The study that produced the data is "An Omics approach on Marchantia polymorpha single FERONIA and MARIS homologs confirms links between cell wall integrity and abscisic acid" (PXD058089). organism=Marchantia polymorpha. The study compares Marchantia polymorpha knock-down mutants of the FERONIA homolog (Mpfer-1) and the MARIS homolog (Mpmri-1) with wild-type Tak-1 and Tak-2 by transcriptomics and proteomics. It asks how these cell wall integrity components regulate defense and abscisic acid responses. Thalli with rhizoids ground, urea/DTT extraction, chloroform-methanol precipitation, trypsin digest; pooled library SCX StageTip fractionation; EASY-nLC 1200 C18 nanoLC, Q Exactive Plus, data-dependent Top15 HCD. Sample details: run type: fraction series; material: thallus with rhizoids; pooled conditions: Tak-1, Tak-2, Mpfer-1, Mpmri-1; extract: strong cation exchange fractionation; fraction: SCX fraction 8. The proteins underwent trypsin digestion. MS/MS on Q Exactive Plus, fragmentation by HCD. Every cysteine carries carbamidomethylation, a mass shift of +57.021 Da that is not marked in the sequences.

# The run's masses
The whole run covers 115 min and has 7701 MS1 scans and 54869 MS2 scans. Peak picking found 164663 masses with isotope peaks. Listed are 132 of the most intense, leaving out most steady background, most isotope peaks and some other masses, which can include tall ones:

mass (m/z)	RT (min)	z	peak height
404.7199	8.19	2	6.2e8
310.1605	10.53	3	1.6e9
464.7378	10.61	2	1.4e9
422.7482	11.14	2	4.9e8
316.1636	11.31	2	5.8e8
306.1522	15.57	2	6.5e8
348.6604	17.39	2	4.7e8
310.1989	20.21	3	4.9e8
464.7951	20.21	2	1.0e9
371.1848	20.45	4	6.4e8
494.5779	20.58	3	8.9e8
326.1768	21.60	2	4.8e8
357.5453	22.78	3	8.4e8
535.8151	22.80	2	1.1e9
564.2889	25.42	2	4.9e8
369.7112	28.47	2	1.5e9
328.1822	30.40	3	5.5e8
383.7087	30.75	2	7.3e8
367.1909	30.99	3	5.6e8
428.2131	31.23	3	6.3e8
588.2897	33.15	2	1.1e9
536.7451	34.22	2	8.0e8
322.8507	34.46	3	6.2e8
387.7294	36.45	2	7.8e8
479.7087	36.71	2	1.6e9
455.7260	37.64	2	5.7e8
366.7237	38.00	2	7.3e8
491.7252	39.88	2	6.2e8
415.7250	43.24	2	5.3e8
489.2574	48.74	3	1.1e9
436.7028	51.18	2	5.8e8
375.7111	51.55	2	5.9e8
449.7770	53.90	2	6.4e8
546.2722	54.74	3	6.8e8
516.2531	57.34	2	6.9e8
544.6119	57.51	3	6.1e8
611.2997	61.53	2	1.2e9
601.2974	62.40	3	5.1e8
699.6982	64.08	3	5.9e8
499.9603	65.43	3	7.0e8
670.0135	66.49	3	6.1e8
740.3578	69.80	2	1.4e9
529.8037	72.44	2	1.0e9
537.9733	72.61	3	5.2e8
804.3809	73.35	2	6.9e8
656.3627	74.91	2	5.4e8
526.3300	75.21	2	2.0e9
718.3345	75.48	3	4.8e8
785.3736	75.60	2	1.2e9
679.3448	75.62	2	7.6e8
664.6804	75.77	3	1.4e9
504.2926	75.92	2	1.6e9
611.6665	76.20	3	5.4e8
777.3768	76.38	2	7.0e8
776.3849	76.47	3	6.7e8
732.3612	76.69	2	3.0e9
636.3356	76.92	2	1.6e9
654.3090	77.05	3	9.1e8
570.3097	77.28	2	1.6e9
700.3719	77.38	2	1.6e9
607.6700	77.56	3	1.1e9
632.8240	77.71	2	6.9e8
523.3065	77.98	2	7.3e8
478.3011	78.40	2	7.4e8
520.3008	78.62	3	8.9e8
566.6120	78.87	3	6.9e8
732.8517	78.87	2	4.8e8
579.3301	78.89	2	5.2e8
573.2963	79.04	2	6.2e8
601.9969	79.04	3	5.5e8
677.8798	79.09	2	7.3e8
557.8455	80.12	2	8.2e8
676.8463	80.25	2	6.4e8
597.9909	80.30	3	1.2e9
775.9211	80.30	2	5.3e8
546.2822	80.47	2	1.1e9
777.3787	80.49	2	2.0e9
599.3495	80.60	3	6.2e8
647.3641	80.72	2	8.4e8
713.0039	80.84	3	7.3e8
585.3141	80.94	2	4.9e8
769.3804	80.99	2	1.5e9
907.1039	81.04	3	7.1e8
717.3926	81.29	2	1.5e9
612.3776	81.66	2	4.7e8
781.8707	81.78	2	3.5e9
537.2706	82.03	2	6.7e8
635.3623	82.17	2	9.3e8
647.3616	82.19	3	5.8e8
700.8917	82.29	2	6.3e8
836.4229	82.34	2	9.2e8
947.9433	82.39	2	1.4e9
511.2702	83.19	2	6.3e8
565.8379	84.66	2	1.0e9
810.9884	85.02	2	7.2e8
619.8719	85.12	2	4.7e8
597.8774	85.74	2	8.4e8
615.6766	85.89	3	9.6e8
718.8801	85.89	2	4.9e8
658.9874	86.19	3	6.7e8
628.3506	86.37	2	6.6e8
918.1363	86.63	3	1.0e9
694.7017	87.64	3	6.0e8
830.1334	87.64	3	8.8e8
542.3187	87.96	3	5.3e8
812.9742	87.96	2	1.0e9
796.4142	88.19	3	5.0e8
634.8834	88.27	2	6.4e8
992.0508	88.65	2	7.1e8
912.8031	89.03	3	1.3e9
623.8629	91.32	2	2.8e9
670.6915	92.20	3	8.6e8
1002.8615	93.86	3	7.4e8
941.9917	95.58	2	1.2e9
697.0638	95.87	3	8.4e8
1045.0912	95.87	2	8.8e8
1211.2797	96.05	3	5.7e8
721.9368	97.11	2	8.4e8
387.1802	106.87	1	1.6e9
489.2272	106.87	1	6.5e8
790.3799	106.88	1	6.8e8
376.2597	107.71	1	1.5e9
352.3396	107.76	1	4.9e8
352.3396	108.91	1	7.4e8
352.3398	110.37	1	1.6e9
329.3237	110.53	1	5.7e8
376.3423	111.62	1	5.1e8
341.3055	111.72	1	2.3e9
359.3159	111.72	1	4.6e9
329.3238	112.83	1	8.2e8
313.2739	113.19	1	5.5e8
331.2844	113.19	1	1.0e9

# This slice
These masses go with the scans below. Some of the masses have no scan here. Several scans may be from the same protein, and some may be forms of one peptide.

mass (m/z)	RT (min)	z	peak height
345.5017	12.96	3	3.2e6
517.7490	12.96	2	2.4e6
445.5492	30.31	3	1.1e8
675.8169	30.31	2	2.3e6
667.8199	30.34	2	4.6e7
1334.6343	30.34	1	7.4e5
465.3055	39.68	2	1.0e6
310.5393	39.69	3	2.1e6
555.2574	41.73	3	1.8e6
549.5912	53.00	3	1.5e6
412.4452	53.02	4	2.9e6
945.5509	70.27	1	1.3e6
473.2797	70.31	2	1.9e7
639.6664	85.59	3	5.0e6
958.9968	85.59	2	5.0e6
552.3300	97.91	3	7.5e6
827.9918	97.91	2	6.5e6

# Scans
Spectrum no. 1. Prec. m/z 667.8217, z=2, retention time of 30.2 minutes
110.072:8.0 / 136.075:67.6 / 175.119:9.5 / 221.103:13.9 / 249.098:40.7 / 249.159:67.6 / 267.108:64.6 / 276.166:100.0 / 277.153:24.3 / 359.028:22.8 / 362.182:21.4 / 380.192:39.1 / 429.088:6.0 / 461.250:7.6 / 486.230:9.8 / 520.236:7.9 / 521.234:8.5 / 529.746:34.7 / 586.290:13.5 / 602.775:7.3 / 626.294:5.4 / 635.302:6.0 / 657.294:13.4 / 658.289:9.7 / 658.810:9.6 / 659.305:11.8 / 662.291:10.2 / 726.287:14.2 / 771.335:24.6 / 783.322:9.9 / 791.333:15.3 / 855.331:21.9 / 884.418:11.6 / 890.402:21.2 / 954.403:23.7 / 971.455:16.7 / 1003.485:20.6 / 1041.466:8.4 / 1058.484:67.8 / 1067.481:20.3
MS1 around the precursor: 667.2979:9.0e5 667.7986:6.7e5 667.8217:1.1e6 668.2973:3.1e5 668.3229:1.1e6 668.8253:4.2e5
Annotation: {"y1 +R": 175.12, "y2 +T": 276.17, "y4 +ED": 520.24, "y5 +H": 657.29, "y6 +N": 771.34, "y7 +L": 884.42, "y8 +S": 971.46, "y8^2": 486.23, "y9 +S": 1058.48, "y9^2": 529.75, "y10^2 +L": 586.29, "b2 +YL": 277.15, "b9-H2O": 1041.47, "b9-H2O^2": 521.23, "a2": 249.16, "p-H2O^2": 658.81, "p-NH3^2": 659.31, "imm H": 110.07, "imm Y": 136.08}
Peptide candidates:
- YLSSLNHEDTR: confident, 99%
From: Porphobilinogen deaminase, chloroplastic (AXG93_3384s1810, A0A176WF11)
Likely also present: EHLVESGMEM[Oxidation]R [z=2] - b2 267.11, b3 380.19, y6 726.29, y7 855.33, y8 954.40, y9 1067.48

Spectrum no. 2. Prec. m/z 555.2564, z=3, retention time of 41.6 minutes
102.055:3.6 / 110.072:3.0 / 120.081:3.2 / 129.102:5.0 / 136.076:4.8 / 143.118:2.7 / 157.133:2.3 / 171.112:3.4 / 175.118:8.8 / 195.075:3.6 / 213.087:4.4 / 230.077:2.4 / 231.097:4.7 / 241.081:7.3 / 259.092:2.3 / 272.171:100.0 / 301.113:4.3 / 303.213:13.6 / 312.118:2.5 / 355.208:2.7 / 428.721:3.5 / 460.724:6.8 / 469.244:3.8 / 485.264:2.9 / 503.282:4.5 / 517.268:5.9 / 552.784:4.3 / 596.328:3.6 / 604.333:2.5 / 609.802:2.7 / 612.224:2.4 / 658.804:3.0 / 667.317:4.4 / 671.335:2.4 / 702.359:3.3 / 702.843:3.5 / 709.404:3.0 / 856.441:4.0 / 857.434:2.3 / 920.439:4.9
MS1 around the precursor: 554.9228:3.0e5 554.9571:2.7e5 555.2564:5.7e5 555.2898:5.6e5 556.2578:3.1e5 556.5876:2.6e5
Annotation: {"y1 +R": 175.12, "y2 +K": 303.21, "y5 +FHD": 702.36, "y7 +AM[Oxidation]": 920.44, "y7^2": 460.72, "y8^2 +I": 517.27, "y9^2 +A": 552.78, "y10^2 +N": 609.80, "y11^2 +D": 667.32, "y12^2 +A": 702.84, "b2 +EE": 259.09, "y7-CH4SO": 856.44, "y7-CH4SO^2": 428.72, "y8-CH4SO^2": 485.26, "y11-NH3^2": 658.80, "b2-H2O": 241.08, "b3-H2O": 312.12, "b6-H2O": 612.22, "a1": 102.06, "a2": 231.10, "int ADN": 301.11, "imm H": 110.07, "imm F": 120.08}
Peptide candidates:
- EEADNAIAM[Oxidation]FHDKR as its M+1 isotope: confident, 98%
From: RRM domain-containing protein (AXG93_961s1360, A0A176VRX0)

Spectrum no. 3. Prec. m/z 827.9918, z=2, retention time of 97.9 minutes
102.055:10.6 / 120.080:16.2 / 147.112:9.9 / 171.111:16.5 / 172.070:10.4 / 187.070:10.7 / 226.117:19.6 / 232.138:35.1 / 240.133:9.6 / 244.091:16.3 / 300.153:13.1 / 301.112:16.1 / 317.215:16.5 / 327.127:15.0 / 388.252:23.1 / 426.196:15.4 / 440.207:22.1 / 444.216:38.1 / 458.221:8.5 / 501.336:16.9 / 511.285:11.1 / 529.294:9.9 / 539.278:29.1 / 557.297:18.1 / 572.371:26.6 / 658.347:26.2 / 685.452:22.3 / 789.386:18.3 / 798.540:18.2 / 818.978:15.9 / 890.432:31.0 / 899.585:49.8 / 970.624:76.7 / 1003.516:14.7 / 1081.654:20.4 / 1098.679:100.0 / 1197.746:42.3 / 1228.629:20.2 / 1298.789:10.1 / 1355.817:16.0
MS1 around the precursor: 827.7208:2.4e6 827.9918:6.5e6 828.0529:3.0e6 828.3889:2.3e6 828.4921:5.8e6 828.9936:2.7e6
Annotation: {"y1 +K": 147.11, "y3 +GL": 317.22, "y4 +A": 388.25, "y5 +L": 501.34, "y6 +A": 572.37, "y7 +L": 685.45, "y8 +L": 798.54, "y9 +T": 899.59, "y10 +A": 970.62, "y11 +Q": 1098.68, "y12 +V": 1197.75, "y13 +T": 1298.79, "y14 +G": 1355.82, "b2 +LG": 171.11, "b3 +E": 300.15, "b5 +GT": 458.22, "y11-NH3": 1081.65, "b5-H2O": 440.21, "b6-H2O": 539.28, "p-H2O^2": 818.98, "int GE": 187.07, "int GEG": 244.09, "imm E": 102.06}
Peptide candidates:
- LGEGTVQATLLALAGLK: confident, 99%
From: Porphobilinogen deaminase, chloroplastic (AXG93_3384s1810, A0A176WF11)

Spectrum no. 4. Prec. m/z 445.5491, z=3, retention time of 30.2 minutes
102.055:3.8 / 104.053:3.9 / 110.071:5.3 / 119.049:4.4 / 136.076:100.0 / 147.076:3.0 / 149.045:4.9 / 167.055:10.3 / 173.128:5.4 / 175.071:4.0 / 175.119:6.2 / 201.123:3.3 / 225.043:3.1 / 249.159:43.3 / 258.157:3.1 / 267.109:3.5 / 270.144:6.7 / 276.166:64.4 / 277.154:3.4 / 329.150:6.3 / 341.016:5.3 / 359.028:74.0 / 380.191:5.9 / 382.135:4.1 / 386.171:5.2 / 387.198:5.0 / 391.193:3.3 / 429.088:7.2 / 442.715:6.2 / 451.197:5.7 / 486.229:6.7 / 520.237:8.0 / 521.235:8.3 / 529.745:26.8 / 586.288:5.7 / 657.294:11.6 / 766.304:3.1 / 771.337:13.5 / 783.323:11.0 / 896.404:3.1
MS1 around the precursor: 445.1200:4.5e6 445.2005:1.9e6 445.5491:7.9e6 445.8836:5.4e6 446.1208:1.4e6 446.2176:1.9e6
The same neutral mass as scan 1, at another charge and at about the same time. Recurring here: that scan's y1, y2, y4, y5, y6, y8^2, y9^2 and y10^2.
Annotation: {"y1 +R": 175.12, "y2 +T": 276.17, "y3 +D": 391.19, "y4 +E": 520.24, "y5 +H": 657.29, "y5^2": 329.15, "y6 +N": 771.34, "y6^2": 386.17, "y7^2 +L": 442.72, "y8^2 +S": 486.23, "y9^2 +S": 529.75, "y10^2 +L": 586.29, "b2 +YL": 277.15, "y2-H2O": 258.16, "b9-H2O^2": 521.24, "a2": 249.16, "int SS-CO": 147.08, "int LS-CO": 173.13, "int SS": 175.07, "int LS": 201.12, "int HE": 267.11, "int HED": 382.14, "imm E": 102.06, "imm H": 110.07, "imm Y": 136.08}
Peptide candidates:
- YLSSLNHEDTR: confident, 99%
From: Porphobilinogen deaminase, chloroplastic (AXG93_3384s1810, A0A176WF11)

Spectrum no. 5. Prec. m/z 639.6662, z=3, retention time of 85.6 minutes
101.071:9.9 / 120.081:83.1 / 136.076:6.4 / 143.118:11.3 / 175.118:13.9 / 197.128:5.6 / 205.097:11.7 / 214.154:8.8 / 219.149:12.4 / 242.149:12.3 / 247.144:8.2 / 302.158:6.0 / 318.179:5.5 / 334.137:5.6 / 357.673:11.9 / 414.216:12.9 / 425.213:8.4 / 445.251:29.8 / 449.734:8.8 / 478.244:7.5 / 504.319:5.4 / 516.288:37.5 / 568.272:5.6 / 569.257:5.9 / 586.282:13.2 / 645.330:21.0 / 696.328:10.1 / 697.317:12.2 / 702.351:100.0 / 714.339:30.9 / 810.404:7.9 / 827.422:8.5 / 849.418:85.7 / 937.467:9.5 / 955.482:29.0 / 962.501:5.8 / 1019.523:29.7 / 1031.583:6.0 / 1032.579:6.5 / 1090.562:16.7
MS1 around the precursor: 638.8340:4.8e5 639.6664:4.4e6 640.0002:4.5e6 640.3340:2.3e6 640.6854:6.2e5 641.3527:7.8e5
Annotation: {"y1 +R": 175.12, "y4 +GNV": 445.25, "y5 +A": 516.29, "y6 +E": 645.33, "y7 +G": 702.35, "y8 +F": 849.42, "y8^2": 425.21, "y9 +I": 962.50, "y10 +G": 1019.52, "y11 +A": 1090.56, "b2 +QL": 242.15, "b5 +SEQ": 586.28, "b6 +Q": 714.34, "b7 +I": 827.42, "b9 +AG": 955.48, "b5-H2O": 568.27, "b5-NH3": 569.26, "b6-H2O": 696.33, "b6-NH3": 697.32, "b7-NH3": 810.40, "b9-H2O": 937.47, "a1": 101.07, "a2": 214.15, "int FG": 205.10, "int GIF": 318.18, "int FGE": 334.14, "imm F": 120.08}
Peptide candidates:
- QLSEQQIAGIFGEAGNVR: confident, 99%
From: RRM domain-containing protein (AXG93_961s1360, A0A176VRX0)

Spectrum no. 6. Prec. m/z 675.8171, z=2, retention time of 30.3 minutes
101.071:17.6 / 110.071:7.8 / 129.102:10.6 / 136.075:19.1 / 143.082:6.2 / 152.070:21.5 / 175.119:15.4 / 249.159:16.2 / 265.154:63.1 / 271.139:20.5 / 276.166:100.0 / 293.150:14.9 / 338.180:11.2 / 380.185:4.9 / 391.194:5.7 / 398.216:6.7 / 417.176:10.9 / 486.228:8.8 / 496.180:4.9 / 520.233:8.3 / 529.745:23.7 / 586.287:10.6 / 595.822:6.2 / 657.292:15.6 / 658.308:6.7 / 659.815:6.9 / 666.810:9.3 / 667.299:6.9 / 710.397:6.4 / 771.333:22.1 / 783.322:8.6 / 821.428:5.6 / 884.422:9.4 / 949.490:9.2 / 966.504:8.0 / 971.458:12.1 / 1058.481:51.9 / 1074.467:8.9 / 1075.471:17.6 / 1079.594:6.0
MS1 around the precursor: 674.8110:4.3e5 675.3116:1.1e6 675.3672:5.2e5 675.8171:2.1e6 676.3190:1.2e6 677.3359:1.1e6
Annotation: nothing assigned
Peptide candidates: unknown

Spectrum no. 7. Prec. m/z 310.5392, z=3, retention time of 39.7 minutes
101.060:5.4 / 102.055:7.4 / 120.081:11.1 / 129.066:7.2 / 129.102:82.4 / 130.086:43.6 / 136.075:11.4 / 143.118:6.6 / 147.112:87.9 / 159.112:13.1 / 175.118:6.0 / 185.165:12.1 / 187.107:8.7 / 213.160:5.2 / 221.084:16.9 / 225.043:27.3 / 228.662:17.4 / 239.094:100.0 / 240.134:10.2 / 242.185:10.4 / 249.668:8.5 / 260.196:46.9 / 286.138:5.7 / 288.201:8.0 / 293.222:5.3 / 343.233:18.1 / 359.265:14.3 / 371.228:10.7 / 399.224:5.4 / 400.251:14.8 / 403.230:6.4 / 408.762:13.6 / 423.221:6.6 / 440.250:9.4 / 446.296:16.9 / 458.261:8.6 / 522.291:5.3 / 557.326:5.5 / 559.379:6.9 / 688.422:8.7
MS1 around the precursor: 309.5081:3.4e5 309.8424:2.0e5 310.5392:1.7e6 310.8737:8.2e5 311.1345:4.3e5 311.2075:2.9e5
Annotation: {"y1 +K": 147.11, "y2 +I": 260.20, "y3 +V": 359.27, "y4 +S": 446.30, "y5 +L": 559.38, "y6 +E": 688.42, "y7^2 +K": 408.76, "b2 +IK": 242.19, "b3 +E": 371.23, "y1-H2O": 129.10, "y1-NH3": 130.09, "y7-NH3^2": 400.25, "a3": 343.23, "int SV-CO": 159.11, "int VI-CO": 185.17, "int SV": 187.11, "int VI": 213.16, "int KELS": 458.26, "imm E": 102.06}
Peptide candidates:
- IKELSVIK: confident, 99%
From: RRM domain-containing protein (AXG93_961s1360, A0A176VRX0)

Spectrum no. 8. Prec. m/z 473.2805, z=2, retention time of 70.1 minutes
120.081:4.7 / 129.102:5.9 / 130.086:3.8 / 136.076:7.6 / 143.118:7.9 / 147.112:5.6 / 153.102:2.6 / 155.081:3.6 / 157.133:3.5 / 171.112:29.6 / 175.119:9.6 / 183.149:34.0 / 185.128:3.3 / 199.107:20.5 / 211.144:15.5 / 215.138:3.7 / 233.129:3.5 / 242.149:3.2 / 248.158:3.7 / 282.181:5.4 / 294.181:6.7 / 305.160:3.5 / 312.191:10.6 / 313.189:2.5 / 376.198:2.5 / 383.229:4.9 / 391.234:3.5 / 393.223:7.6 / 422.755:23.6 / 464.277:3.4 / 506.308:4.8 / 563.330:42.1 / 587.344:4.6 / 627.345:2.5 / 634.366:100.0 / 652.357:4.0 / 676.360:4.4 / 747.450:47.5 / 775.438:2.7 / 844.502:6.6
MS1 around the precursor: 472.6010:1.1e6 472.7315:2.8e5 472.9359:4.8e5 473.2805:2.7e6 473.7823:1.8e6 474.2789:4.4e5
Annotation: {"y1 +R": 175.12, "y3 +AF": 393.22, "y4 +L": 506.31, "y5 +G": 563.33, "y6 +A": 634.37, "y7 +I": 747.45, "y8 +P": 844.50, "y8^2": 422.76, "b2 +TP": 199.11, "b3 +I": 312.19, "b4 +A": 383.23, "y2-NH3": 305.16, "y3-NH3": 376.20, "b3-H2O": 294.18, "a2": 171.11, "p-H2O^2": 464.28, "int IA-CO": 157.13, "int PI-CO": 183.15, "int IA": 185.13, "int PI": 211.14, "int IAG": 242.15, "int PIA": 282.18, "int AGLA": 313.19, "imm F": 120.08}
Peptide candidates:
- TPIAGLAFR: confident, 99%
From: Porphobilinogen deaminase, chloroplastic (AXG93_3384s1810, A0A176WF11)

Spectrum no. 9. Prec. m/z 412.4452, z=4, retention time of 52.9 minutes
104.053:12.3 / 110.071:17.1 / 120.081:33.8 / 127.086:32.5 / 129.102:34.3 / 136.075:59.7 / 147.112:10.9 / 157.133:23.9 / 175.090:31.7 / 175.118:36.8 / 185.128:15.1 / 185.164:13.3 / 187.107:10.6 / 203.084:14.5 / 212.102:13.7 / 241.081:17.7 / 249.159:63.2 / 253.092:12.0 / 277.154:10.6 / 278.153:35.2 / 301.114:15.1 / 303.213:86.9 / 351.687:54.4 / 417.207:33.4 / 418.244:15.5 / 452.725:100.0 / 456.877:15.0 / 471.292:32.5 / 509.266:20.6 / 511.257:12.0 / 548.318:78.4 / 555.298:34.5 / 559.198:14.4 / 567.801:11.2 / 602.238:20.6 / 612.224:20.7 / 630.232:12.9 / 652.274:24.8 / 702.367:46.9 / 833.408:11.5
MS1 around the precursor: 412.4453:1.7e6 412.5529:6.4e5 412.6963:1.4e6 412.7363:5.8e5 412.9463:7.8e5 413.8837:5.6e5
Annotation: {"y1 +R": 175.12, "y2 +K": 303.21, "y3 +D": 418.24, "y4 +H": 555.30, "y4^2": 278.15, "y5 +F": 702.37, "y5^2": 351.69, "y6 +M": 833.41, "y6^2": 417.21, "y7^2 +A": 452.73, "y8^2 +I": 509.27, "b5": 559.20, "b6 +A": 630.23, "b2-H2O": 241.08, "b6-H2O": 612.22, "a6": 602.24, "int AI-CO": 157.13, "int AM-CO": 175.09, "int AI": 185.13, "int AM": 203.08, "int HD": 253.09, "int ADN": 301.11, "imm M": 104.05, "imm H": 110.07, "imm F": 120.08}
Peptide candidates:
- EEADNAIAMFHDKR: confident, 99%
From: RRM domain-containing protein (AXG93_961s1360, A0A176VRX0)

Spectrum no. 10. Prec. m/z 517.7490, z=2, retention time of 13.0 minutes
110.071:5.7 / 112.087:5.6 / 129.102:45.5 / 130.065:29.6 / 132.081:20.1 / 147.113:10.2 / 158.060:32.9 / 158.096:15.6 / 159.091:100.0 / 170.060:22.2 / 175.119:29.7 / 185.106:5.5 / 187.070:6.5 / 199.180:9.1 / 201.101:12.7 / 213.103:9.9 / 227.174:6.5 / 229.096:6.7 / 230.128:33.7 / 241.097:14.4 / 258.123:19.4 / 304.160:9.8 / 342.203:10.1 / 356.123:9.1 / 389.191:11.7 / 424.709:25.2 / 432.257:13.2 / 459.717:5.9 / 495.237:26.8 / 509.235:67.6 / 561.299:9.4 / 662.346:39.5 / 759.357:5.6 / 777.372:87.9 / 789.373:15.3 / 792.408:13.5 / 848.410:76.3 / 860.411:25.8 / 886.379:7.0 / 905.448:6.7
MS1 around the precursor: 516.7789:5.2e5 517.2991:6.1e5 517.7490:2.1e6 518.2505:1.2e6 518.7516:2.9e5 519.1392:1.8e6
Annotation: {"y1 +R": 175.12, "y2 +E": 304.16, "y3 +K": 432.26, "y4 +E": 561.30, "y5 +T": 662.35, "y6 +D": 777.37, "y6^2": 389.19, "y7 +A": 848.41, "y7^2": 424.71, "b2 +WA": 258.12, "y6-H2O": 759.36, "a2": 230.13, "p-NH3^2": 509.24, "int AD": 187.07, "imm R-NH3": 112.09, "imm W": 159.09}
Peptide candidates:
- WADTEKER: confident, 99%
From: RRM domain-containing protein (AXG93_961s1360, A0A176VRX0)

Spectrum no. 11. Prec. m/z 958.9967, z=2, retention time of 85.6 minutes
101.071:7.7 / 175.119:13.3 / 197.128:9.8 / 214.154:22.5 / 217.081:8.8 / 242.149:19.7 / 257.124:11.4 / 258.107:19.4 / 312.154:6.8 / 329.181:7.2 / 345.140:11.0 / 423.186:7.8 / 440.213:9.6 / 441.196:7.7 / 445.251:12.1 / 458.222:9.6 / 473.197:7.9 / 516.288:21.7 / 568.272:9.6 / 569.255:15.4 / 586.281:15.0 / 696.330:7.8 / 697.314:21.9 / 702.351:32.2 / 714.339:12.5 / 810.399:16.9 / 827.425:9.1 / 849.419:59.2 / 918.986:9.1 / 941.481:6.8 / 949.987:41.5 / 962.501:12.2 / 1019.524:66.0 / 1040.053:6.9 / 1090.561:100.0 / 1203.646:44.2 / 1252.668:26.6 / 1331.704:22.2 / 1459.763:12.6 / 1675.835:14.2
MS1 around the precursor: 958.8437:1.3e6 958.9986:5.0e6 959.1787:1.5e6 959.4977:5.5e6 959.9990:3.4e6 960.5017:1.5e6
Same neutral mass as scan 5, at another charge and at about the same time. The peaks in common include scan 5's y1, y4, y5, y7, y8, y9, y10 and y11.
Annotation: {"y1 +R": 175.12, "y4 +GNV": 445.25, "y5 +A": 516.29, "y7 +GE": 702.35, "y8 +F": 849.42, "y9 +I": 962.50, "y10 +G": 1019.52, "y11 +A": 1090.56, "y12 +I": 1203.65, "y13 +Q": 1331.70, "y14 +Q": 1459.76, "y16 +SE": 1675.84, "b2 +QL": 242.15, "b3 +S": 329.18, "b4 +E": 458.22, "b5 +Q": 586.28, "b6 +Q": 714.34, "b7 +I": 827.43, "b3-NH3": 312.15, "b4-H2O": 440.21, "b4-NH3": 441.20, "b5-H2O": 568.27, "b5-NH3": 569.26, "b6-H2O": 696.33, "b6-NH3": 697.31, "b7-NH3": 810.40, "a1": 101.07, "a2": 214.15, "p-H2O^2": 949.99, "int SE": 217.08, "int QQ": 257.12, "int EQ": 258.11, "int SEQ": 345.14, "int SEQQ": 473.20}
Peptide candidates:
- QLSEQQIAGIFGEAGNVR: confident, 99%
From: RRM domain-containing protein (AXG93_961s1360, A0A176VRX0)

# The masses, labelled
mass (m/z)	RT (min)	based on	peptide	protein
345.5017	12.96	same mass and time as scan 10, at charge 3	WADTEKER	RRM domain-containing protein (A0A176VRX0)
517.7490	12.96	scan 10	WADTEKER	RRM domain-containing protein (A0A176VRX0)
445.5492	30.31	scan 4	YLSSLNHEDTR	Porphobilinogen deaminase, chloroplastic (A0A176WF11)
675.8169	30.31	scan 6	unknown	-
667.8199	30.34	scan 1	YLSSLNHEDTR	Porphobilinogen deaminase, chloroplastic (A0A176WF11)
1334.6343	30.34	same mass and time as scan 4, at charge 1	YLSSLNHEDTR	Porphobilinogen deaminase, chloroplastic (A0A176WF11)
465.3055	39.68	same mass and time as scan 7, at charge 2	IKELSVIK	RRM domain-containing protein (A0A176VRX0)
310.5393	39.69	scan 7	IKELSVIK	RRM domain-containing protein (A0A176VRX0)
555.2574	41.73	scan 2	EEADNAIAM[Oxidation]FHDKR as its M+1 isotope	RRM domain-containing protein (A0A176VRX0)
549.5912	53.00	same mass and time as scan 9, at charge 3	EEADNAIAMFHDKR	RRM domain-containing protein (A0A176VRX0)
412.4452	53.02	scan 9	EEADNAIAMFHDKR	RRM domain-containing protein (A0A176VRX0)
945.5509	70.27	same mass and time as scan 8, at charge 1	TPIAGLAFR	Porphobilinogen deaminase, chloroplastic (A0A176WF11)
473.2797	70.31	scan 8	TPIAGLAFR	Porphobilinogen deaminase, chloroplastic (A0A176WF11)
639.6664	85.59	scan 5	QLSEQQIAGIFGEAGNVR	RRM domain-containing protein (A0A176VRX0)
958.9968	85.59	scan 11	QLSEQQIAGIFGEAGNVR	RRM domain-containing protein (A0A176VRX0)
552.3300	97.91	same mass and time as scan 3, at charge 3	LGEGTVQATLLALAGLK	Porphobilinogen deaminase, chloroplastic (A0A176WF11)
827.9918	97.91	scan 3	LGEGTVQATLLALAGLK	Porphobilinogen deaminase, chloroplastic (A0A176WF11)

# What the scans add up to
- Scans 1, 3, 4 and 8: 3 peptides of Porphobilinogen deaminase, chloroplastic (AXG93_3384s1810, A0A176WF11). These scans cover residues 253-269, 309-319 and 338-346 of its 404 residues.
- Scans 2, 5, 7, 9, 10 and 11: 4 peptides of RRM domain-containing protein (AXG93_961s1360, A0A176VRX0). These scans cover residues 34-51, 76-89, 138-145 and 189-196 of its 450 residues.